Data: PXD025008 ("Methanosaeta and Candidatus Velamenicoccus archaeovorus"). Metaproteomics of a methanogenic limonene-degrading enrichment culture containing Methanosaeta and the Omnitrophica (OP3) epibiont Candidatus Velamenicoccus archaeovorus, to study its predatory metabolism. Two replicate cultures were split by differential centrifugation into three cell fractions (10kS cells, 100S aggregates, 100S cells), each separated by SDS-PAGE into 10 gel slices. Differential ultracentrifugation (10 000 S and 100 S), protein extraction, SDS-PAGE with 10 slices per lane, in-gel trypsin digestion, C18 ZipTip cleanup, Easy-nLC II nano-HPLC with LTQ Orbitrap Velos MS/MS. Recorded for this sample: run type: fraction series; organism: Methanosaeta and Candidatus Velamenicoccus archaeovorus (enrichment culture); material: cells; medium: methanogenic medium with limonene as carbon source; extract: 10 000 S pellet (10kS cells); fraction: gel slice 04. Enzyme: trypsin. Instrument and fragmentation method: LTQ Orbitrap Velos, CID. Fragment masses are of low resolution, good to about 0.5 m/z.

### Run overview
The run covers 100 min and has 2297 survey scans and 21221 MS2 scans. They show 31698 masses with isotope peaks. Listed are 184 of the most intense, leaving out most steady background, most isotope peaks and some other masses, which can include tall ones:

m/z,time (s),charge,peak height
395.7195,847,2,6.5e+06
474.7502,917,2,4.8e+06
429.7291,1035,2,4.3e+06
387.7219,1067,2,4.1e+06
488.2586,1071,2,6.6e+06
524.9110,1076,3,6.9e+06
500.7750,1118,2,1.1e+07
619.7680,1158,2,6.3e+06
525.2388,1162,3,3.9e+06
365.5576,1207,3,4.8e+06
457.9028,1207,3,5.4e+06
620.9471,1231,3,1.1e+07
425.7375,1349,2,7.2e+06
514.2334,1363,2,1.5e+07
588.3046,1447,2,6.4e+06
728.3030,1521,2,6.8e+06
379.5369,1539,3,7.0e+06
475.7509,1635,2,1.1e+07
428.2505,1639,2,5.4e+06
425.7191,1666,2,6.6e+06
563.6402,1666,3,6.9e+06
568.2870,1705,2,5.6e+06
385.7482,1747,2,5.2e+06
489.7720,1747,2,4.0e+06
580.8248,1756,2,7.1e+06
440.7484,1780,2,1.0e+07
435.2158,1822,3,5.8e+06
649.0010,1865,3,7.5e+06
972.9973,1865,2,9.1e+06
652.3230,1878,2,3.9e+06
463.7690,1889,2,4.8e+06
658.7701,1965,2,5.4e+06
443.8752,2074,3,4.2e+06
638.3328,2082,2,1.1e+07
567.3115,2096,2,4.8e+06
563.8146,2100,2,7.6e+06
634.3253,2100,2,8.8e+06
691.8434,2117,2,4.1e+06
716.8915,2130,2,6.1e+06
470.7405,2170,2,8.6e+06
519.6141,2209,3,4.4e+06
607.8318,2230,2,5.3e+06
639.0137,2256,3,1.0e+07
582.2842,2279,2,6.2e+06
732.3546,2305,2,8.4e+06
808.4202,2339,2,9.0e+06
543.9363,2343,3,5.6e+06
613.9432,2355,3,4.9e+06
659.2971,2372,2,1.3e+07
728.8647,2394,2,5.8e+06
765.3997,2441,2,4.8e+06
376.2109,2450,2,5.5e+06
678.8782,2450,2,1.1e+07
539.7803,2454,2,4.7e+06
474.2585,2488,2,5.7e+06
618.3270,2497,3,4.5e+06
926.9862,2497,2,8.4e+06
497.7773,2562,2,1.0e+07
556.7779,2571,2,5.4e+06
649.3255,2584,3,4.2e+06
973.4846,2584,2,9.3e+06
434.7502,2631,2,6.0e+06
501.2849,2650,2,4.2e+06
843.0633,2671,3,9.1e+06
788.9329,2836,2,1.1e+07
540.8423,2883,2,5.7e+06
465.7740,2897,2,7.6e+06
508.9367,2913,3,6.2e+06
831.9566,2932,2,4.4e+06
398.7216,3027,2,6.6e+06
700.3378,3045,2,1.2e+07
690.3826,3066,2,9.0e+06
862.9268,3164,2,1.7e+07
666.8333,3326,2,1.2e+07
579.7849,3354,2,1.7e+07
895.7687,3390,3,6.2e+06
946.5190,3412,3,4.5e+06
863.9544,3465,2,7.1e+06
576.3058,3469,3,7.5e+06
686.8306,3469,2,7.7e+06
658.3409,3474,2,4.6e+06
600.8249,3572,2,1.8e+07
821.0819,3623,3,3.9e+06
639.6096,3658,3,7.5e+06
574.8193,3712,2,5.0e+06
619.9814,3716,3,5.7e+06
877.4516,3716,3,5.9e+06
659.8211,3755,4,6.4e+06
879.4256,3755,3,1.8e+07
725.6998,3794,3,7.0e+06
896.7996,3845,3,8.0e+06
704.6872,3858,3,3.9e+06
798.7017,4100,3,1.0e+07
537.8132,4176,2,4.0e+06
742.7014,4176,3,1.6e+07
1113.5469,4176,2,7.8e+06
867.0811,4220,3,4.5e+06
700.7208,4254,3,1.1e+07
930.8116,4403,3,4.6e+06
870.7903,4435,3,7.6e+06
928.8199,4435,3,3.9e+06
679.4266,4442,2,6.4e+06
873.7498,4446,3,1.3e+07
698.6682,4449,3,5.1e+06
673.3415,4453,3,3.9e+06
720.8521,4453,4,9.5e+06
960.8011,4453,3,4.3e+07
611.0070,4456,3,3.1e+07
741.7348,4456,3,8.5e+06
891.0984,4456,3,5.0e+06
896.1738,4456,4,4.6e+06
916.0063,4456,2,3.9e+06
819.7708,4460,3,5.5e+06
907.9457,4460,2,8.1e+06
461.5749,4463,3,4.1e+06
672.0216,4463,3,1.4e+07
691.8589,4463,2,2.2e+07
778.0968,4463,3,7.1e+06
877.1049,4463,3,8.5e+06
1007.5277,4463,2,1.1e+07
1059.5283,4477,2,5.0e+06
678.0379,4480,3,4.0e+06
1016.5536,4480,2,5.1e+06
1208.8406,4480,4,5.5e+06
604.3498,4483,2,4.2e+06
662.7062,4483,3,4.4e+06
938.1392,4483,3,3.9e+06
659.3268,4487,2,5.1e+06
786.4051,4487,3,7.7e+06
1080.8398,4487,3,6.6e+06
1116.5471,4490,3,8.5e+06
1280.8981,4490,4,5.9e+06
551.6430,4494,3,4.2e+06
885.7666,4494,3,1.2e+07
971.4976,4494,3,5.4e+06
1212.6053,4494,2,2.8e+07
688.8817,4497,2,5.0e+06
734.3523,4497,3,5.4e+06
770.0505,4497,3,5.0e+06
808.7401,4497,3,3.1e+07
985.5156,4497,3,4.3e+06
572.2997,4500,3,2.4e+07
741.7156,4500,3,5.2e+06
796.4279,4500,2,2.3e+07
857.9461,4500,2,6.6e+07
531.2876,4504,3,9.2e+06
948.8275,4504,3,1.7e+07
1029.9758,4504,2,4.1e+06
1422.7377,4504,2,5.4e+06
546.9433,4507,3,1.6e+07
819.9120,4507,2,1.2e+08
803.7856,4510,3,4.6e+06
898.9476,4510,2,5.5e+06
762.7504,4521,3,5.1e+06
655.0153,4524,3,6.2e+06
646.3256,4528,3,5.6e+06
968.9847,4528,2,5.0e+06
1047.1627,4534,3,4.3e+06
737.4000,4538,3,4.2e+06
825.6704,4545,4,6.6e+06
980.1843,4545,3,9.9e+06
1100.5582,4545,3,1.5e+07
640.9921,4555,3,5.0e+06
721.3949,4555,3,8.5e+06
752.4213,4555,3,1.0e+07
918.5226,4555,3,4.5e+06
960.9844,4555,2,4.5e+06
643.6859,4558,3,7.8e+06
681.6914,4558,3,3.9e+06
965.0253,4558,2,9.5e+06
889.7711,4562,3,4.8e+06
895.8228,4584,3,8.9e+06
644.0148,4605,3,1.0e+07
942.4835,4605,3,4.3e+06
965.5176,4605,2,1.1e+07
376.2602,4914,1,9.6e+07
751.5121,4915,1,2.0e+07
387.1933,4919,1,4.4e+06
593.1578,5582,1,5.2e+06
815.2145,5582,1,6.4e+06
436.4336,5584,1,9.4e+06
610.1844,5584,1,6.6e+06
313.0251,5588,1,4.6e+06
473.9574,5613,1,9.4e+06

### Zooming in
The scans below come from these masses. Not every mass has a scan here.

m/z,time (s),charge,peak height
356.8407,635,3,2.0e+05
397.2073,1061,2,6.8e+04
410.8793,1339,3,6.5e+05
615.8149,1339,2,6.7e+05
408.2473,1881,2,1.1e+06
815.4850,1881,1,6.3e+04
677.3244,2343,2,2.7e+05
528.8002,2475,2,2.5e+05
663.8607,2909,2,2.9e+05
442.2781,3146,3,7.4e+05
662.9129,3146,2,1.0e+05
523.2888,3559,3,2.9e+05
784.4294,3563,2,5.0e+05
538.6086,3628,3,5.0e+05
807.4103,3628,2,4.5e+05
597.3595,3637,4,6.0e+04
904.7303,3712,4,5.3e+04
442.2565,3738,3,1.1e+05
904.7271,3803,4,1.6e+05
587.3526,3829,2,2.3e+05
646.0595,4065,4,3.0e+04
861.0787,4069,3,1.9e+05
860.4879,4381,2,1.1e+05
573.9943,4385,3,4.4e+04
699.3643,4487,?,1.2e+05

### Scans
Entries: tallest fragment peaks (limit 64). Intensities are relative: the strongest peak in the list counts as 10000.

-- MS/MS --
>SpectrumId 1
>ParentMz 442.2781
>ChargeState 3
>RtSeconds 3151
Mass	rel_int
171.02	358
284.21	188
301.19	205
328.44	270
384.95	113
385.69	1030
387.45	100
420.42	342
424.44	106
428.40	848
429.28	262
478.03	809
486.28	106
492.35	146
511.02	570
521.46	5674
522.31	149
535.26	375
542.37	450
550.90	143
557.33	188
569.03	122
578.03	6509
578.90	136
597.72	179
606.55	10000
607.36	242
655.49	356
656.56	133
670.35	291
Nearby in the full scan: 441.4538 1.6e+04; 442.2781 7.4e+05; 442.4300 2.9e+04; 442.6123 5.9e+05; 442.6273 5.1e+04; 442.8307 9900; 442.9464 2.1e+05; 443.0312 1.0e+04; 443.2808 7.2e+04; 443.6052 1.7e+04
Proposed sequence: LGISDAILLKPGK
Match confidence: very strong, 99%
Peak identities: 171.02 (b2); 301.19 (y3); 328.44 (y6^2+); 385.69 (y11^3+); 420.42 (y8^2+); 478.03 (y9^2+); 521.46 (y10^2+); 542.37 (y5); 557.33 (b6); 578.03 (y11^2+); 606.55 (y12^2+); 655.49 (y6); 656.56 (y6 isotope); 670.35 (b7)

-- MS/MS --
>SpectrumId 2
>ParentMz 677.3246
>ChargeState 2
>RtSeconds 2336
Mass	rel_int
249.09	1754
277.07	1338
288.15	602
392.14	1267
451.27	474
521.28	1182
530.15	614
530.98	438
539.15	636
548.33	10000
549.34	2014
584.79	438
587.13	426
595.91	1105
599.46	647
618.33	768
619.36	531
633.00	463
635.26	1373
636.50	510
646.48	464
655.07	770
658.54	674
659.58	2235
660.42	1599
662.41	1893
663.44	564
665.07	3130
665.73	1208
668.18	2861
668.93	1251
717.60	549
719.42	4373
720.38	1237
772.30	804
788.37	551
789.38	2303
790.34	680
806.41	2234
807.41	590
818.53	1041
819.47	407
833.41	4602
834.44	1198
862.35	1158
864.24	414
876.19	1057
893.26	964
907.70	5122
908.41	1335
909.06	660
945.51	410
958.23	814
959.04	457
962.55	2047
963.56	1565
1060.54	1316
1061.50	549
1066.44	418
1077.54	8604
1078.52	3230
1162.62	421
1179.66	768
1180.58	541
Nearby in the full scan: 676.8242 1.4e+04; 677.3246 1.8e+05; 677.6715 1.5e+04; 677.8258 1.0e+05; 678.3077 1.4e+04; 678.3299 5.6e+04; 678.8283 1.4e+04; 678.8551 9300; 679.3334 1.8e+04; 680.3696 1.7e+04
Proposed sequence: YLDENGNPYLR
Match confidence: very strong, 99%
Peak identities: 249.09 (a2); 277.07 (b2); 288.15 (y2); 392.14 (b3); 451.27 (y3); 521.28 (b4); 548.33 (y4); 549.34 (y4 isotope); 595.91 (y10^2+); 618.33 (b5-NH3); 635.26 (b5); 662.41 (y5); 663.44 (y5 isotope); 668.18 (precursor-H2O^2+); 719.42 (y6); 720.38 (y6 isotope); 788.37 (b7-H2O); 789.38 (b7-NH3); 790.34 (b7-NH3 isotope); 806.41 (b7); 807.41 (b7 isotope); 833.41 (y7); 834.44 (y7 isotope); 945.51 (y8-NH3); 962.55 (y8); 963.56 (y8 isotope); 1060.54 (y9-NH3); 1061.50 (y9-NH3 isotope); 1066.44 (b9); 1077.54 (y9); 1078.52 (y9 isotope); 1162.62 (b10-NH3); 1179.66 (b10); 1180.58 (b10 isotope)

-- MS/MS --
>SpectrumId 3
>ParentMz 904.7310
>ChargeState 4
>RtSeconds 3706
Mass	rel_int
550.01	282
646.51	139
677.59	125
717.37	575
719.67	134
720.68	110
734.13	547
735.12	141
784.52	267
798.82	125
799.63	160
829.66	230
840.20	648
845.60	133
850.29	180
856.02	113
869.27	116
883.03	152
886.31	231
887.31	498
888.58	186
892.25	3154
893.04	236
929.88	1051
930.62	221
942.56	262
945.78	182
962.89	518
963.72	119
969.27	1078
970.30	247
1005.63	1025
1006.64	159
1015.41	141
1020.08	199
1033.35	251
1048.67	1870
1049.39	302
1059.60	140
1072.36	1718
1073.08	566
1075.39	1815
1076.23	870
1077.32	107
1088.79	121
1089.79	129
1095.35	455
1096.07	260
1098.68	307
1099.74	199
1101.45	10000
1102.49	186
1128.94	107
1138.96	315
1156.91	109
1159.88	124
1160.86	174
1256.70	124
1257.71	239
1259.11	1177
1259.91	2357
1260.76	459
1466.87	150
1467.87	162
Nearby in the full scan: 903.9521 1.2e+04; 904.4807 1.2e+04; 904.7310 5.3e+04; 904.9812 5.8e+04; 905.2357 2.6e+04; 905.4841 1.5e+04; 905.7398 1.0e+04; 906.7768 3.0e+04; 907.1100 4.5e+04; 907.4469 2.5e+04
Proposed sequence: SGGISAEQVIRPTGIPDPEILVKPTNGQVEDLER picked at isotope +1
Match confidence: very strong, 98%
Peak identities: 550.01 (b11^2+); 717.37 (y19^3+); 892.25 (y24^3+); 929.88 (y25^3+); 942.56 (b10); 969.27 (y17^2+); 1005.63 (y27^3+); 1048.67 (y28^3+); 1072.36 (y29^3+); 1075.39 (y19^2+); 1098.68 (b11); 1099.74 (b11 isotope); 1257.71 (y11); 1259.11 (y23^2+)

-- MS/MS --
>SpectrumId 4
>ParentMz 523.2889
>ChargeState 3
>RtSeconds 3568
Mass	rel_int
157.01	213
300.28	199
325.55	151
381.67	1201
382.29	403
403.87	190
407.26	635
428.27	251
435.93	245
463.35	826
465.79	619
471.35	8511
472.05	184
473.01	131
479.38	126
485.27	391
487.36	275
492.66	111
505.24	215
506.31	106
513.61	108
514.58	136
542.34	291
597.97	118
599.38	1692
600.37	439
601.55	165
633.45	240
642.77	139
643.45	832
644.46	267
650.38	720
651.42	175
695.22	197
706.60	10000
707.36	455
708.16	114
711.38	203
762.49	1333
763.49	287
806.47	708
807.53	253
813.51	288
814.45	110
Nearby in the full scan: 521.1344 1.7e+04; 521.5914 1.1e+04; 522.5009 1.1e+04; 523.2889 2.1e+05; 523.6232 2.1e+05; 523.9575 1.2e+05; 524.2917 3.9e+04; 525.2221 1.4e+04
Proposed sequence: GVPIYLYYGNPIAK
Match confidence: very strong, 99%
Peak identities: 157.01 (b2); 381.67 (y7^2+); 428.27 (y4); 463.35 (y8^2+); 485.27 (b8^2+); 542.34 (y5); 599.38 (y6); 600.37 (y6 isotope); 643.45 (b6); 644.46 (b6 isotope); 706.60 (y12^2+); 711.38 (b13^2+); 762.49 (y7); 763.49 (y7 isotope); 806.47 (b7); 807.53 (b7 isotope)

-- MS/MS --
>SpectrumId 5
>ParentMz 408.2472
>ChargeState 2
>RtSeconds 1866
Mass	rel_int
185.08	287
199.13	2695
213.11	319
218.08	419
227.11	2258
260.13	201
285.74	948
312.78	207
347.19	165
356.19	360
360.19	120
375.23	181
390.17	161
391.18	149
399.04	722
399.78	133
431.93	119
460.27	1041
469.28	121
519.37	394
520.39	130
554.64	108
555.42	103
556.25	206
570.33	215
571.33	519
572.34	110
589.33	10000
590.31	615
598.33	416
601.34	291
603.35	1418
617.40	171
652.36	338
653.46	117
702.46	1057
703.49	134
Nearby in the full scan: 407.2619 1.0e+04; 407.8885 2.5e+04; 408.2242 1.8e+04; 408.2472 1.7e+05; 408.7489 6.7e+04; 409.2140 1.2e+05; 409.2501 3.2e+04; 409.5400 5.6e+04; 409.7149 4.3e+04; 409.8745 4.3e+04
Proposed sequence: LLEIEAK
Match confidence: very strong, 99%
Peak identities: 199.13 (a2); 218.08 (y2); 227.11 (b2); 347.19 (y3); 356.19 (b3); 460.27 (y4); 469.28 (b4); 570.33 (a5); 571.33 (y5-H2O); 589.33 (y5); 590.31 (y5 isotope); 598.33 (b5); 652.36 (b6-NH3); 653.46 (b6-NH3 isotope); 702.46 (y6); 703.49 (y6 isotope)

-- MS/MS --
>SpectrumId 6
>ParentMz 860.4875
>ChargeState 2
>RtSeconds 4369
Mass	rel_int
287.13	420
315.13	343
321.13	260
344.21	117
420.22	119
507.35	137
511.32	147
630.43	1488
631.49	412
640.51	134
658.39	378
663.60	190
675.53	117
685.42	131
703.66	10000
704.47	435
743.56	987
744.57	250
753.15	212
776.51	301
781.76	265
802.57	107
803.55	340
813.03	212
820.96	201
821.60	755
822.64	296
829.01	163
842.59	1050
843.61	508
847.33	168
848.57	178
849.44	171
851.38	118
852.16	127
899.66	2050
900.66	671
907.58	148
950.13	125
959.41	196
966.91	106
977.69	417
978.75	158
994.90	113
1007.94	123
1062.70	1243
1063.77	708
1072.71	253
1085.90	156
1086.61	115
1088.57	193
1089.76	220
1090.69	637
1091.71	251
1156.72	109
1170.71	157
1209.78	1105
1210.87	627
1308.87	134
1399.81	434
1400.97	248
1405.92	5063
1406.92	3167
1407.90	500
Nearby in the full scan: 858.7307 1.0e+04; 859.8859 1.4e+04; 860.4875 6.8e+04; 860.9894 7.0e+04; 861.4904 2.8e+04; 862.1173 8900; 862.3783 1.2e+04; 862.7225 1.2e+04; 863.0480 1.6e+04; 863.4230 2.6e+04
Proposed sequence: SAGVPVFYGVLPLVSSK
Match confidence: very strong, 99%
Peak identities: 287.13 (a4); 315.13 (b4); 321.13 (y3); 630.43 (y6); 631.49 (y6 isotope); 658.39 (b7); 703.66 (y13^2+); 743.56 (y7); 744.57 (y7 isotope); 753.15 (y14^2+); 781.76 (y15^2+); 803.55 (b8-H2O); 821.60 (b8); 822.64 (b8 isotope); 842.59 (y8); 843.61 (y8 isotope); 899.66 (y9); 900.66 (y9 isotope); 977.69 (b10); 978.75 (b10 isotope); 1062.70 (y10); 1063.77 (y10 isotope); 1072.71 (b11-H2O); 1090.69 (b11); 1091.71 (b11 isotope); 1209.78 (y11); 1210.87 (y11 isotope); 1399.81 (b14); 1400.97 (b14 isotope); 1405.92 (y13); 1406.92 (y13 isotope)

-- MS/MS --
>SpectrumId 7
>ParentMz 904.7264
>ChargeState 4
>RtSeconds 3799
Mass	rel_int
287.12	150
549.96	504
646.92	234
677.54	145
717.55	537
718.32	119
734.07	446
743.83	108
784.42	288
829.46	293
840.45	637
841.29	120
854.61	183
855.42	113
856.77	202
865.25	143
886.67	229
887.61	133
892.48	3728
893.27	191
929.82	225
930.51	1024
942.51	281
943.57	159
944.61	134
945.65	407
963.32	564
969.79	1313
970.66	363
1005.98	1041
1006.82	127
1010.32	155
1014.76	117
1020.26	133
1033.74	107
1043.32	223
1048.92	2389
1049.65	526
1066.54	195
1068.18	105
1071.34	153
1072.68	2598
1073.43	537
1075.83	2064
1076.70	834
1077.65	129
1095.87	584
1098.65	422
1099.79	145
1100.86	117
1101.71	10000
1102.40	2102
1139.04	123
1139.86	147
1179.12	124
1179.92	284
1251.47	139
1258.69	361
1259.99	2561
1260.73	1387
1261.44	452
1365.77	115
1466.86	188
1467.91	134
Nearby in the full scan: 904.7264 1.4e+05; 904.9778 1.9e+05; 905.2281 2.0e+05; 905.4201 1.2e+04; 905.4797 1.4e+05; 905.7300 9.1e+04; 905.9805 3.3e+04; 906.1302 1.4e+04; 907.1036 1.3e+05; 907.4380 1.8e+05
Proposed sequence: SGGISAEQVIRPTGIPDPEILVKPTN[+0.9840]GQVEDLER
Match confidence: moderate, 75%
Peak identities: 549.96 (b11^2+); 646.92 (y17^3+); 717.55 (y19^3+); 734.07 (b15^2+); 829.46 (b9); 856.77 (y15^2+); 892.48 (y24^3+); 942.51 (b10); 943.57 (b10 isotope); 945.65 (y8); 969.79 (y17^2+); 1005.98 (y27^3+); 1048.92 (y28^3+); 1072.68 (y29^3+); 1075.83 (y19^2+); 1098.65 (b11); 1099.79 (b11 isotope); 1101.71 (y30^3+); 1179.92 (b23^2+); 1258.69 (y11); 1259.99 (y23^2+)

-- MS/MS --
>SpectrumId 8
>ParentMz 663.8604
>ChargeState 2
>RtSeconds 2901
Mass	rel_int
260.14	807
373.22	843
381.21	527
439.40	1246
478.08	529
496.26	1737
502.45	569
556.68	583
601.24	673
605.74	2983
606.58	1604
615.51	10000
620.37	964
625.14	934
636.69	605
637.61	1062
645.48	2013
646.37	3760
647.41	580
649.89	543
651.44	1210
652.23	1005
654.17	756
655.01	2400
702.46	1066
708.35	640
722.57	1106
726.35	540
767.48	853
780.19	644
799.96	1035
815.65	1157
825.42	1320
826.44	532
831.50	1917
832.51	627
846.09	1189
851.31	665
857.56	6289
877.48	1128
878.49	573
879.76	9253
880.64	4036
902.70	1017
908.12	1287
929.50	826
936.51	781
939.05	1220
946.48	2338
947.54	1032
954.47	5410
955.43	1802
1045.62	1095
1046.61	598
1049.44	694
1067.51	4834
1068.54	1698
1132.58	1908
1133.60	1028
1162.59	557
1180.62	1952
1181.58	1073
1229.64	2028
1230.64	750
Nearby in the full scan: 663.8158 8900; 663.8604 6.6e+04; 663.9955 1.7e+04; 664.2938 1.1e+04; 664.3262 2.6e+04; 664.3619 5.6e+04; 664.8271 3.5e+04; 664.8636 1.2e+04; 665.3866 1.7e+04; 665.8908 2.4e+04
Proposed sequence: PPSVDETVEILK
Match confidence: very strong, 99%
Peak identities: 260.14 (y2); 373.22 (y3); 381.21 (b4); 496.26 (b5); 502.45 (y4); 615.51 (y11^2+); 655.01 (precursor-H2O^2+); 702.46 (y6); 708.35 (b7-H2O); 726.35 (b7); 825.42 (b8); 826.44 (b8 isotope); 831.50 (y7); 832.51 (y7 isotope); 929.50 (y8-NH3); 936.51 (b9-H2O); 946.48 (y8); 947.54 (y8 isotope); 954.47 (b9); 955.43 (b9 isotope); 1045.62 (y9); 1046.61 (y9 isotope); 1049.44 (b10-H2O); 1067.51 (b10); 1068.54 (b10 isotope); 1132.58 (y10); 1133.60 (y10 isotope); 1162.59 (b11-H2O); 1180.62 (b11); 1181.58 (b11 isotope); 1229.64 (y11); 1230.64 (y11 isotope)

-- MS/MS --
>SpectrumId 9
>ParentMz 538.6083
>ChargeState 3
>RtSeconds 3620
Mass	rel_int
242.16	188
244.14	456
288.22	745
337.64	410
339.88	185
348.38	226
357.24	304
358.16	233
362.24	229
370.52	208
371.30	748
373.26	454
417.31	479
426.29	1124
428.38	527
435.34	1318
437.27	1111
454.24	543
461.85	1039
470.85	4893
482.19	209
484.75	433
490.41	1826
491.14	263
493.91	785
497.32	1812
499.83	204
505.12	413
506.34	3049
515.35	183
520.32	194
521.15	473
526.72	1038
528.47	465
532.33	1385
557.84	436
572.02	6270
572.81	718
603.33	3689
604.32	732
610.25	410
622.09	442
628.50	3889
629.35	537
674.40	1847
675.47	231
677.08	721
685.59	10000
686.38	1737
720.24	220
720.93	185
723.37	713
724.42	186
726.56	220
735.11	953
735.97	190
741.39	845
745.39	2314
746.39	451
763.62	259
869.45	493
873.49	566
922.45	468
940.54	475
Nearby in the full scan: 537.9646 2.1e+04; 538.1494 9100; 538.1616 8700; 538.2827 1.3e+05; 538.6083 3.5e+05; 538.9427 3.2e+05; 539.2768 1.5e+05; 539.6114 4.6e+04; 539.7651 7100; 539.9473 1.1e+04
Proposed sequence: ELEQQIQAAADELR
Match confidence: very strong, 99%
Peak identities: 288.22 (y2); 373.26 (y7^2+); 417.31 (y3); 426.29 (b7-H2O^2+); 435.34 (b7^2+); 437.27 (y8^2+); 461.85 (b8-H2O^2+); 470.85 (b8^2+); 493.91 (y9^2+); 497.32 (b9-H2O^2+); 506.34 (b9^2+); 532.33 (y4); 557.84 (y10^2+); 603.33 (y5); 604.32 (y5 isotope); 628.50 (b5); 629.35 (b5 isotope); 674.40 (y6); 675.47 (y6 isotope); 723.37 (b6-H2O); 741.39 (b6); 745.39 (y7); 746.39 (y7 isotope); 869.45 (b7); 873.49 (y8); 922.45 (b8-H2O); 940.54 (b8)

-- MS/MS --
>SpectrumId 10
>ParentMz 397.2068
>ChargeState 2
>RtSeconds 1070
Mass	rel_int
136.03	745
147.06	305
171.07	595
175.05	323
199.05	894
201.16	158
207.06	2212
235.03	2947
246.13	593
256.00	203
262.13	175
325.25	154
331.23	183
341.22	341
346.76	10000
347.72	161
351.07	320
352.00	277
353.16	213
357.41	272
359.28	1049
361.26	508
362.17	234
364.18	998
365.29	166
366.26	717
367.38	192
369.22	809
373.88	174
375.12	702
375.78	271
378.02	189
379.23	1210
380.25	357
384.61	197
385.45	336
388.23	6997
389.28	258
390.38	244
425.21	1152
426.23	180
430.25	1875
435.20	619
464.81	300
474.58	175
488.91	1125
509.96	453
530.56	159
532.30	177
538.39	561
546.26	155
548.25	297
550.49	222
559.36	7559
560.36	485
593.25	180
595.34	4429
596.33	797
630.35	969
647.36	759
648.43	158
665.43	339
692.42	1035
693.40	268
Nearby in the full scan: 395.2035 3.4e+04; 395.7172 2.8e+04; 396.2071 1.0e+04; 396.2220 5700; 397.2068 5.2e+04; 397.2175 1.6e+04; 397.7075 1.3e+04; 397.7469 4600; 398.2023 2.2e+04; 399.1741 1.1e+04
Proposed sequence: TPGIYDK
Match confidence: strong, 90%
Peak identities: 136.03 (immonium Y); 147.06 (y1); 171.07 (a2); 199.05 (b2); 341.22 (a4); 346.76 (y6^2+); 369.22 (b4); 388.23 (precursor-H2O^2+); 425.21 (y3); 426.23 (y3 isotope); 538.39 (y4); 595.34 (y5); 596.33 (y5 isotope); 647.36 (b6); 648.43 (b6 isotope); 692.42 (y6); 693.40 (y6 isotope)

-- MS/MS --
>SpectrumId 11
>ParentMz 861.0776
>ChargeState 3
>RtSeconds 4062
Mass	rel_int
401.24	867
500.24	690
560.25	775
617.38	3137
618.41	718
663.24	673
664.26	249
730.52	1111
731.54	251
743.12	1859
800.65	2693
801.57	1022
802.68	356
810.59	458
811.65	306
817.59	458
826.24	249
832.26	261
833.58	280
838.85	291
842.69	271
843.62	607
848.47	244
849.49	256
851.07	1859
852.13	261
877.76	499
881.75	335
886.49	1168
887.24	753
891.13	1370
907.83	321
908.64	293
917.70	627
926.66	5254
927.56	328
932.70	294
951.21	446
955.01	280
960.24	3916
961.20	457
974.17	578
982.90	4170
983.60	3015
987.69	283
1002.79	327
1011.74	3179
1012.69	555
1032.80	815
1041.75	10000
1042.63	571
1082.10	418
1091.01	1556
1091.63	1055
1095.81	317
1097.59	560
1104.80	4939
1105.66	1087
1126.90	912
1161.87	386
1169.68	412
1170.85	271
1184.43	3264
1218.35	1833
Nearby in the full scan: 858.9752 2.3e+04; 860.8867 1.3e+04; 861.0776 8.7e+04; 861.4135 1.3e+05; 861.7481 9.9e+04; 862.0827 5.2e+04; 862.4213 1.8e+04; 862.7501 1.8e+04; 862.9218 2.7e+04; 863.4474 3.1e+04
Proposed sequence: DVDAVYFATDPDREGEAIGWNLK
Match confidence: very strong, 99%
Peak identities: 401.24 (b4); 500.24 (b5); 617.38 (y5); 618.41 (y5 isotope); 730.52 (y6); 731.54 (y6 isotope); 743.12 (y13^2+); 800.65 (y14^2+); 801.57 (y7); 802.68 (y7 isotope); 810.59 (b7); 811.65 (b7 isotope); 851.07 (y15^2+); 886.49 (y16^2+); 891.13 (b16^2+); 926.66 (b17^2+); 960.24 (y17^2+); 982.90 (b18^2+); 987.69 (y9); 1011.74 (b19^2+); 1032.80 (y18-H2O^2+); 1041.75 (y18^2+); 1091.01 (y19^2+); 1097.59 (b10); 1104.80 (b20^2+); 1126.90 (y20^2+); 1184.43 (y21^2+); 1218.35 (b22^2+)

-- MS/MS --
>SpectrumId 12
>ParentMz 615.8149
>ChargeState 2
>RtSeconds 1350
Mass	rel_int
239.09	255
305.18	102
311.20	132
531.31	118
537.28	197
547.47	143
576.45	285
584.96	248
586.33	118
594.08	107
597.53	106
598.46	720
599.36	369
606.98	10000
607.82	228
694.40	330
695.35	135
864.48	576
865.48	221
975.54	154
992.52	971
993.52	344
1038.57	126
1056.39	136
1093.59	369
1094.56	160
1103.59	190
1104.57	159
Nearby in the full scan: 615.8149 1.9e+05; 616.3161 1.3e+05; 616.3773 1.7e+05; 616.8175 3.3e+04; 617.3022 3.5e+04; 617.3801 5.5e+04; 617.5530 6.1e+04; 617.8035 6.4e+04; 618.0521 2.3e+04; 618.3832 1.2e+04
Proposed sequence: HTQGIYLQDR
Match confidence: very strong, 99%
Peak identities: 239.09 (b2); 531.31 (y4); 537.28 (b5); 606.98 (precursor-H2O^2+); 694.40 (y5); 695.35 (y5 isotope); 864.48 (y7); 865.48 (y7 isotope); 992.52 (y8); 993.52 (y8 isotope); 1093.59 (y9); 1094.56 (y9 isotope)

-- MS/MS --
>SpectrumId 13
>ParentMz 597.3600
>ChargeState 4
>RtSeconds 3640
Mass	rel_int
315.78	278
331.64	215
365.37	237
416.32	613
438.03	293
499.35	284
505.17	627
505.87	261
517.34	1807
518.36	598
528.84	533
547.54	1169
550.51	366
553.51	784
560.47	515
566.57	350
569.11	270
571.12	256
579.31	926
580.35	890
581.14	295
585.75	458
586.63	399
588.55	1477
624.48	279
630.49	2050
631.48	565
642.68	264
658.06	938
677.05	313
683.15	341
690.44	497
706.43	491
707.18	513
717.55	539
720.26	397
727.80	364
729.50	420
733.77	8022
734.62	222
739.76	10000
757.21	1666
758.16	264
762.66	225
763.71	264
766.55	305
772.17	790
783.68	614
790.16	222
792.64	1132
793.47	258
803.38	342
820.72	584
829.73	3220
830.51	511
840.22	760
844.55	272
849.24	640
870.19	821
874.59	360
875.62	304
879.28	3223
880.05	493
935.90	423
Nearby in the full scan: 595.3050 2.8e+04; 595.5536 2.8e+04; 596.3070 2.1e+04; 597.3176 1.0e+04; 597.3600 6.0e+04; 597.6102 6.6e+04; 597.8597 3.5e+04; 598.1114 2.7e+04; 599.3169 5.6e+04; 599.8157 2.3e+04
Proposed sequence: AVGIHLVLATQRPSVDVITGVIK
Match confidence: very strong, 99%
Peak identities: 416.32 (y4); 517.34 (y5); 518.36 (y5 isotope); 630.49 (y6); 631.48 (y6 isotope); 658.06 (b19^3+); 690.44 (b7); 729.50 (y7); 739.76 (y21^3+); 757.21 (y14^2+); 792.64 (y15^2+); 829.73 (b16^2+); 844.55 (y8); 870.19 (b17-H2O^2+); 874.59 (b9); 879.28 (b17^2+)

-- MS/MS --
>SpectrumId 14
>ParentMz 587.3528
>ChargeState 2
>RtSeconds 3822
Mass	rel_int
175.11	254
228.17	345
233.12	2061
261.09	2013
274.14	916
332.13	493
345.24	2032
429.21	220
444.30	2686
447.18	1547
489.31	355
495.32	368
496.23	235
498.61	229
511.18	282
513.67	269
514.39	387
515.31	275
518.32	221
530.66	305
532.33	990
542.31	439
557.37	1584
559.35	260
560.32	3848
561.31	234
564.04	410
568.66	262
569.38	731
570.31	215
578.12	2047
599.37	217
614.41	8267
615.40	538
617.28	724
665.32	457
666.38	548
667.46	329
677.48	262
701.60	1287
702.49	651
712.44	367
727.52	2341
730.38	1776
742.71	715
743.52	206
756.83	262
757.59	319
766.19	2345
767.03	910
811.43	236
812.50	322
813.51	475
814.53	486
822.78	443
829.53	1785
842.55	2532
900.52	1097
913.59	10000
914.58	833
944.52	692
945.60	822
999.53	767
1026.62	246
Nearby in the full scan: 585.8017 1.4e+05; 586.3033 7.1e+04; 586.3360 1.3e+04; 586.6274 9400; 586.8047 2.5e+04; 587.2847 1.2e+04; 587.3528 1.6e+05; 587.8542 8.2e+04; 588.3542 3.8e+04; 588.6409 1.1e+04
Proposed sequence: FLADLGLVAVR
Match confidence: very strong, 99%
Peak identities: 175.11 (y1); 233.12 (a2); 261.09 (b2); 274.14 (y2); 332.13 (b3); 345.24 (y3); 429.21 (b4-H2O); 444.30 (y4); 447.18 (b4); 532.33 (a5); 542.31 (b5-H2O); 557.37 (y5); 560.32 (b5); 561.31 (b5 isotope); 578.12 (precursor-H2O^2+); 599.37 (b6-H2O); 614.41 (y6); 615.40 (y6 isotope); 617.28 (b6); 712.44 (b7-H2O); 727.52 (y7); 730.38 (b7); 811.43 (b8-H2O); 829.53 (b8); 842.55 (y8); 900.52 (b9); 913.59 (y9); 914.58 (y9 isotope); 999.53 (b10); 1026.62 (y10)

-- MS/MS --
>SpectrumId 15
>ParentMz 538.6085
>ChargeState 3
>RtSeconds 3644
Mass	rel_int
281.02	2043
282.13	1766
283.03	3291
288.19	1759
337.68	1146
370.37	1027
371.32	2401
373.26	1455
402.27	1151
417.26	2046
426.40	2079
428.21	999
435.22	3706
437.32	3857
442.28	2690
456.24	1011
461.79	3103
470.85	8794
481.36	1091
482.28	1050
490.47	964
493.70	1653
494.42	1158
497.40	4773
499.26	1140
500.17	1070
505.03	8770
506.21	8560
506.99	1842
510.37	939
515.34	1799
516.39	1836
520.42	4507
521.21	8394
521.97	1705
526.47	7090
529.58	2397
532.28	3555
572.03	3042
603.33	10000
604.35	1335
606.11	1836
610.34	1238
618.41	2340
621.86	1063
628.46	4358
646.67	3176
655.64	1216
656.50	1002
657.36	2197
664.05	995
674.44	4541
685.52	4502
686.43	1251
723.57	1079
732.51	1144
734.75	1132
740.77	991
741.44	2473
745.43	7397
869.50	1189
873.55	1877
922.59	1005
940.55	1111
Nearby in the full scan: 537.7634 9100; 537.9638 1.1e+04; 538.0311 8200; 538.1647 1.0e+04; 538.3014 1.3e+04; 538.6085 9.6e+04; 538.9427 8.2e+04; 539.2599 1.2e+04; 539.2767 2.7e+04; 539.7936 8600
The same precursor as scan 9 and at about the same time. Shared peaks include that scan's y3, y4, y5, y6, y7, y7^2+, y8 and y8^2+.
Proposed sequence: ELEQQIQAAADELR
Match confidence: very strong, 99%
Peak identities: 288.19 (y2); 337.68 (y6^2+); 373.26 (y7^2+); 417.26 (y3); 426.40 (b7-H2O^2+); 435.22 (b7^2+); 437.32 (y8^2+); 461.79 (b8-H2O^2+); 470.85 (b8^2+); 497.40 (b9-H2O^2+); 532.28 (y4); 603.33 (y5); 604.35 (y5 isotope); 610.34 (b5-H2O); 621.86 (y11^2+); 628.46 (b5); 657.36 (y6-NH3); 664.05 (b12^2+); 674.44 (y6); 741.44 (b6); 745.43 (y7); 869.50 (b7); 873.55 (y8); 940.55 (b8)

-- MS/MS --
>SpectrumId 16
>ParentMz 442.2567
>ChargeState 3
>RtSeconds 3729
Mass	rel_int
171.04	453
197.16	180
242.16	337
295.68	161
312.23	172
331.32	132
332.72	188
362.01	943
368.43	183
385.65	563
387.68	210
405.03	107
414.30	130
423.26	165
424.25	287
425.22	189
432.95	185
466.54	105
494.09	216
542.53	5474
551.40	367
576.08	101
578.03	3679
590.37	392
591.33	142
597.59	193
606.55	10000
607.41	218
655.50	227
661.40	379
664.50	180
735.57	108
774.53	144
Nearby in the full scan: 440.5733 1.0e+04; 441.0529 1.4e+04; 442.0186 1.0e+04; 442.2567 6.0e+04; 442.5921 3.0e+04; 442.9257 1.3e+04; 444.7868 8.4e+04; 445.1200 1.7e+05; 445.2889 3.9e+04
Proposed sequence: LGAPVILAFMHR
Match confidence: very strong, 99%
Peak identities: 171.04 (b2); 242.16 (b3); 362.01 (y9^3+); 385.65 (y10^3+); 387.68 (y6^2+); 494.09 (y8^2+); 542.53 (y9^2+); 551.40 (b6); 578.03 (y10^2+); 590.37 (y4); 591.33 (y4 isotope); 606.55 (y11^2+); 661.40 (y5); 664.50 (b7); 735.57 (b8)

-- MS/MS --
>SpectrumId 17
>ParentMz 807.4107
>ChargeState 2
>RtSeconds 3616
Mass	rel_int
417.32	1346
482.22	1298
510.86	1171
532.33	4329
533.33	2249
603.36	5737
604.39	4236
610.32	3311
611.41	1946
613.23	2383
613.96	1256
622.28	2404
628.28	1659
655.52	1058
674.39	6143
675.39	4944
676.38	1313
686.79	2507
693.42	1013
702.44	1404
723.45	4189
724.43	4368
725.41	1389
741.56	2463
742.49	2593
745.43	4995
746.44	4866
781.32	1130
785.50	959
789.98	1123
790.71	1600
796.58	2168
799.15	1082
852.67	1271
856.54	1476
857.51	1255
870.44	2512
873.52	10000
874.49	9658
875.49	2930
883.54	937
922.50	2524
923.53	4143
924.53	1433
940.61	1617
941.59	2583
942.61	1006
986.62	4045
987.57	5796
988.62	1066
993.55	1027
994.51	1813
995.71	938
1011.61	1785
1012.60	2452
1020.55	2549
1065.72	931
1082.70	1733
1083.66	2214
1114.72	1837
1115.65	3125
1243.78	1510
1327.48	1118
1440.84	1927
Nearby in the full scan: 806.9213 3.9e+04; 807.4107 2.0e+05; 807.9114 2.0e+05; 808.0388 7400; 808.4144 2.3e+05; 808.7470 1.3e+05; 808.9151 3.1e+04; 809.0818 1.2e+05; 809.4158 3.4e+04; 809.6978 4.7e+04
Same neutral mass as scan 15, in a different charge state and at about the same time. Recurring here: scan 15's b6, b8, y3, y4, y5, y6, y7 and y8.
Proposed sequence: ELEQQIQAAADELR
Match confidence: very strong, 99%
Peak identities: 417.32 (y3); 482.22 (b4-H2O); 532.33 (y4); 603.36 (y5); 610.32 (b5-H2O); 628.28 (b5); 674.39 (y6); 723.45 (b6-H2O); 724.43 (b6-NH3); 725.41 (b6-NH3 isotope); 741.56 (b6); 745.43 (y7); 873.52 (y8); 922.50 (b8-H2O); 923.53 (b8-NH3); 924.53 (b8-NH3 isotope); 940.61 (b8); 986.62 (y9); 993.55 (b9-H2O); 994.51 (b9-NH3); 995.71 (b9-NH3 isotope); 1011.61 (b9); 1082.70 (b10); 1114.72 (y10)

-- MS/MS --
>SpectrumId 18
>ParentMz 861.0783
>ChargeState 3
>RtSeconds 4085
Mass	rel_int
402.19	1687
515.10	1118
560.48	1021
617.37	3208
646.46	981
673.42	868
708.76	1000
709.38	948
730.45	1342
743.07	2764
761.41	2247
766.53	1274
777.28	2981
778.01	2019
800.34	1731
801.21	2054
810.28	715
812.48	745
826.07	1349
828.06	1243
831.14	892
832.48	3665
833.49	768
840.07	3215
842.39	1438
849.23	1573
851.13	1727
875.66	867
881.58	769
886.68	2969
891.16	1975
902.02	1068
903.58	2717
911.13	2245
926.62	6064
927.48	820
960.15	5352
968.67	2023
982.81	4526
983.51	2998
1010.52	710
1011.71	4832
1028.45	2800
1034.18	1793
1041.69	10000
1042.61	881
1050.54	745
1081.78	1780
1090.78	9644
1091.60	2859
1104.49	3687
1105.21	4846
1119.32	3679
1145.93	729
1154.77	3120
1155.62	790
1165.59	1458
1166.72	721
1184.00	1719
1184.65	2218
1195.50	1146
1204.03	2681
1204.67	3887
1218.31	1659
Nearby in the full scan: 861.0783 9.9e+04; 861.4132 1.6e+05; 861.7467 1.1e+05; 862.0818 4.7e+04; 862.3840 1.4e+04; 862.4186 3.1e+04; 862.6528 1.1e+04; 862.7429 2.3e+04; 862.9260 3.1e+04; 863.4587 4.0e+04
Same precursor as scan 11 and at about the same time. Shared peaks include scan 11's y13^2+, y14^2+, y15^2+, y16^2+, y17^2+, y18^2+, y19^2+ and y21^2+.
Proposed sequence: DVDAVYFATDPDREGEAIGWNLK
Match confidence: very strong, 99%
Peak identities: 560.48 (y4); 617.37 (y5); 646.46 (b12-H2O^2+); 730.45 (y6); 743.07 (y13^2+); 800.34 (y14^2+); 810.28 (b7); 851.13 (y15^2+); 881.58 (b8); 886.68 (y16^2+); 891.16 (b16^2+); 926.62 (b17^2+); 960.15 (y17^2+); 982.81 (b18^2+); 1011.71 (b19^2+); 1041.69 (y18^2+); 1090.78 (y19^2+); 1104.49 (b20^2+); 1184.00 (y21^2+); 1218.31 (b22^2+)

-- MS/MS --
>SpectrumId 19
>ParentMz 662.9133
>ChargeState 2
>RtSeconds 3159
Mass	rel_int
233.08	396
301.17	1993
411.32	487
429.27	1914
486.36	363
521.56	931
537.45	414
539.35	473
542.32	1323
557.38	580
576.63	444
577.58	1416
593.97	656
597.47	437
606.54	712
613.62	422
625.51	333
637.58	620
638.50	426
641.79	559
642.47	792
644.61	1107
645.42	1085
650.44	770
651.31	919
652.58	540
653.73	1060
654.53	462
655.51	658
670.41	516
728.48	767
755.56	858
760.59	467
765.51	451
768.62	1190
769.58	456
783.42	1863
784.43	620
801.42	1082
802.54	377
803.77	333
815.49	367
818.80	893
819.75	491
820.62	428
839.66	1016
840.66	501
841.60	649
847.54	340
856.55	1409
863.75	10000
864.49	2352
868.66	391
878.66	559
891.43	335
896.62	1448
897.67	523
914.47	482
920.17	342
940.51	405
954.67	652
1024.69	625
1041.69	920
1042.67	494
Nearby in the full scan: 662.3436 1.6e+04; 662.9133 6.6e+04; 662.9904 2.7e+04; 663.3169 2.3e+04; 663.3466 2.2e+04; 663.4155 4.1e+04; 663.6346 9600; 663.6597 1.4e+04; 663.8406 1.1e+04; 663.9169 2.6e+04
Same neutral mass as scan 1, in a different charge state and at about the same time. Shared peaks include scan 1's b6, b7, y3, y5, y6 and y10^2+.
Proposed sequence: LGISDAILLKPGK
Match confidence: very strong, 99%
Peak identities: 301.17 (y3); 411.32 (y4-H2O); 429.27 (y4); 486.36 (b5); 521.56 (y10^2+); 539.35 (b6-H2O); 542.32 (y5); 557.38 (b6); 642.47 (a7); 653.73 (precursor-H2O^2+); 655.51 (y6); 670.41 (b7); 755.56 (a8); 765.51 (b8-H2O); 768.62 (y7); 769.58 (y7 isotope); 783.42 (b8); 784.43 (b8 isotope); 839.66 (y8); 840.66 (y8 isotope); 878.66 (b9-H2O); 896.62 (b9); 897.67 (b9 isotope); 954.67 (y9); 1041.69 (y10); 1042.67 (y10 isotope)

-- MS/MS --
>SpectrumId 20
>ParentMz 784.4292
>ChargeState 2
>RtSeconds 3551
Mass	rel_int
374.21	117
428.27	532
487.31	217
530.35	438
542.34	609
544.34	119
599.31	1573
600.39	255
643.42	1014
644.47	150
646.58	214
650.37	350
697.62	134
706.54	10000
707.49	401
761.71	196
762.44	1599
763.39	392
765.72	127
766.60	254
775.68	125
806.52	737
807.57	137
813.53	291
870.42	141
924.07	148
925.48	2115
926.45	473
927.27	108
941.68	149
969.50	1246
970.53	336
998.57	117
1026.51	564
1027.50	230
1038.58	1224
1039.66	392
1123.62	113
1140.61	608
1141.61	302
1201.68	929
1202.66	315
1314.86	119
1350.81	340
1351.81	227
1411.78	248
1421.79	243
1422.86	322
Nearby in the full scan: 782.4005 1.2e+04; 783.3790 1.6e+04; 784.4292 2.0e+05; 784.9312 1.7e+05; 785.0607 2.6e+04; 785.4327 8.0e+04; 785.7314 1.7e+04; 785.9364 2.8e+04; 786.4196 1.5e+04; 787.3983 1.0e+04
Same neutral mass as scan 4, at another charge and at about the same time. Shared peaks include that scan's b6, b7, y4, y5, y6, y7 and y12^2+.
Proposed sequence: GVPIYLYYGNPIAK
Match confidence: very strong, 99%
Peak identities: 428.27 (y4); 530.35 (b5); 542.34 (y5); 599.31 (y6); 600.39 (y6 isotope); 643.42 (b6); 644.47 (b6 isotope); 706.54 (y12^2+); 762.44 (y7); 763.39 (y7 isotope); 806.52 (b7); 807.57 (b7 isotope); 925.48 (y8); 926.45 (y8 isotope); 969.50 (b8); 970.53 (b8 isotope); 1026.51 (b9); 1027.50 (b9 isotope); 1038.58 (y9); 1039.66 (y9 isotope); 1140.61 (b10); 1141.61 (b10 isotope); 1201.68 (y10); 1202.66 (y10 isotope); 1350.81 (b12); 1351.81 (b12 isotope); 1411.78 (y12); 1421.79 (b13)

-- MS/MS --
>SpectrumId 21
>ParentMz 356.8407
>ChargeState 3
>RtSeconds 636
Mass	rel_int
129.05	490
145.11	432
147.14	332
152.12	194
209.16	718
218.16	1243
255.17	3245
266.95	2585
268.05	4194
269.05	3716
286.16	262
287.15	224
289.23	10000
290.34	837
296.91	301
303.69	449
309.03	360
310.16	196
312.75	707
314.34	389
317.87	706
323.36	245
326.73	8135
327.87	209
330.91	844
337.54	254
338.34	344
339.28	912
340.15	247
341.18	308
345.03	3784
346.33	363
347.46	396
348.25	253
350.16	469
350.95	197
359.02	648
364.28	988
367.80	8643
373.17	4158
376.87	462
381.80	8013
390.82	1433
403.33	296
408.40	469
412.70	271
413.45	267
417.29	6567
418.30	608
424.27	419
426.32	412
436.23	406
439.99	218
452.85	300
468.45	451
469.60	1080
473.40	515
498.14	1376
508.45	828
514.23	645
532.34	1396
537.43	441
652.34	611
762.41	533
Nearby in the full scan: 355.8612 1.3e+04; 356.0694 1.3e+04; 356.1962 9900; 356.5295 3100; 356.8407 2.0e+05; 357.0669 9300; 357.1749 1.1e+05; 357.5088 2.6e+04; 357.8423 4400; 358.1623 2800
Proposed sequence: unidentified

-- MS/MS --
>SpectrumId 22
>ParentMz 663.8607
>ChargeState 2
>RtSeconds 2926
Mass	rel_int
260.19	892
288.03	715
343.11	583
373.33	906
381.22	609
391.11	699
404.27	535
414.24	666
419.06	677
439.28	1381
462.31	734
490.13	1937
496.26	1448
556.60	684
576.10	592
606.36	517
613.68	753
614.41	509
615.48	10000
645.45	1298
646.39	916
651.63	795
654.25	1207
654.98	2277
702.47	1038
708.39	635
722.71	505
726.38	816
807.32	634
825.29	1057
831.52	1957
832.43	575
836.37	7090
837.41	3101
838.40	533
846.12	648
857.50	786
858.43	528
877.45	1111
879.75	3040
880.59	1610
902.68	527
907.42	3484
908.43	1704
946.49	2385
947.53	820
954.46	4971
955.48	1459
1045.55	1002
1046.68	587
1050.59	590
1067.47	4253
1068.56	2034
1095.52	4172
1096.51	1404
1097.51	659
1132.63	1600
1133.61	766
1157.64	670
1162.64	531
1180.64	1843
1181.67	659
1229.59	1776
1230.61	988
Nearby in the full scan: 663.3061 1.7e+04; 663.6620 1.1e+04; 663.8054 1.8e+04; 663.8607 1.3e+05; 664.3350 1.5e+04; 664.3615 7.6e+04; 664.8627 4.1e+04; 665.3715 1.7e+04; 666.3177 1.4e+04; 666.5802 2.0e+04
The same precursor as scan 8 and at about the same time. The peaks in common include scan 8's y3, y6, y7, y8, y9, y10, y11 and y11^2+.
Proposed sequence: PPSVDETVEILK
Match confidence: very strong, 99%
Peak identities: 260.19 (y2); 373.33 (y3); 381.22 (b4); 496.26 (b5); 606.36 (y11-H2O^2+); 615.48 (y11^2+); 654.98 (precursor-H2O^2+); 702.47 (y6); 708.39 (b7-H2O); 726.38 (b7); 807.32 (b8-H2O); 825.29 (b8); 831.52 (y7); 832.43 (y7 isotope); 946.49 (y8); 947.53 (y8 isotope); 954.46 (b9); 955.48 (b9 isotope); 1045.55 (y9); 1046.68 (y9 isotope); 1067.47 (b10); 1068.56 (b10 isotope); 1132.63 (y10); 1133.61 (y10 isotope); 1162.64 (b11-H2O); 1180.64 (b11); 1181.67 (b11 isotope); 1229.59 (y11); 1230.61 (y11 isotope)

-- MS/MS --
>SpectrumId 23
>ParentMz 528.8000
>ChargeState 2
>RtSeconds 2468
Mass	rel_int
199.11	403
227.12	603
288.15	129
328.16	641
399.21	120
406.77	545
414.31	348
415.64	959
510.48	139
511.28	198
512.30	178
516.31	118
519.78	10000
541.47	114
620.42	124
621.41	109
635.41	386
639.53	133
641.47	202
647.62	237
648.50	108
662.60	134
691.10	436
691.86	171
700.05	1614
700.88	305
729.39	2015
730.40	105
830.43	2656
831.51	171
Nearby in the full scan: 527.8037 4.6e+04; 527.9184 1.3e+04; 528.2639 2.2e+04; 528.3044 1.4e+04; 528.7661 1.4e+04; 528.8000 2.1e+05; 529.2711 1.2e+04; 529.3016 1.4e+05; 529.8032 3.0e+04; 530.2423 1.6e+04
Proposed sequence: no reliable match

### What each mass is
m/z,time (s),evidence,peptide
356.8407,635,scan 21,unassigned
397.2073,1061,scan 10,TPGIYDK
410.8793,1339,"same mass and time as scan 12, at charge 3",HTQGIYLQDR
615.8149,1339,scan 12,HTQGIYLQDR
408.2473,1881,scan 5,LLEIEAK
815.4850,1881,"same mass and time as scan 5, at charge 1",LLEIEAK
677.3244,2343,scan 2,YLDENGNPYLR
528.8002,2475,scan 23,unassigned
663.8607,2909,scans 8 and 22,PPSVDETVEILK
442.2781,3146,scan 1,LGISDAILLKPGK
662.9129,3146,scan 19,LGISDAILLKPGK
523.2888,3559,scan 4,GVPIYLYYGNPIAK
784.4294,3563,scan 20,GVPIYLYYGNPIAK
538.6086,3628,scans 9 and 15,ELEQQIQAAADELR
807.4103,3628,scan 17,ELEQQIQAAADELR
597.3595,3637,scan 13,AVGIHLVLATQRPSVDVITGVIK
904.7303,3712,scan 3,SGGISAEQVIRPTGIPDPEILVKPTNGQVEDLER picked at isotope +1
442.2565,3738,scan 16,LGAPVILAFMHR
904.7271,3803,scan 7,SGGISAEQVIRPTGIPDPEILVKPTN[+0.9840]GQVEDLER (uncertain)
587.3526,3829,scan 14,FLADLGLVAVR
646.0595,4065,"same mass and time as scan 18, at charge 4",DVDAVYFATDPDREGEAIGWNLK
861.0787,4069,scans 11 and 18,DVDAVYFATDPDREGEAIGWNLK
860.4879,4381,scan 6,SAGVPVFYGVLPLVSSK
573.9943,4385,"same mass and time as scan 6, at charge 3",SAGVPVFYGVLPLVSSK
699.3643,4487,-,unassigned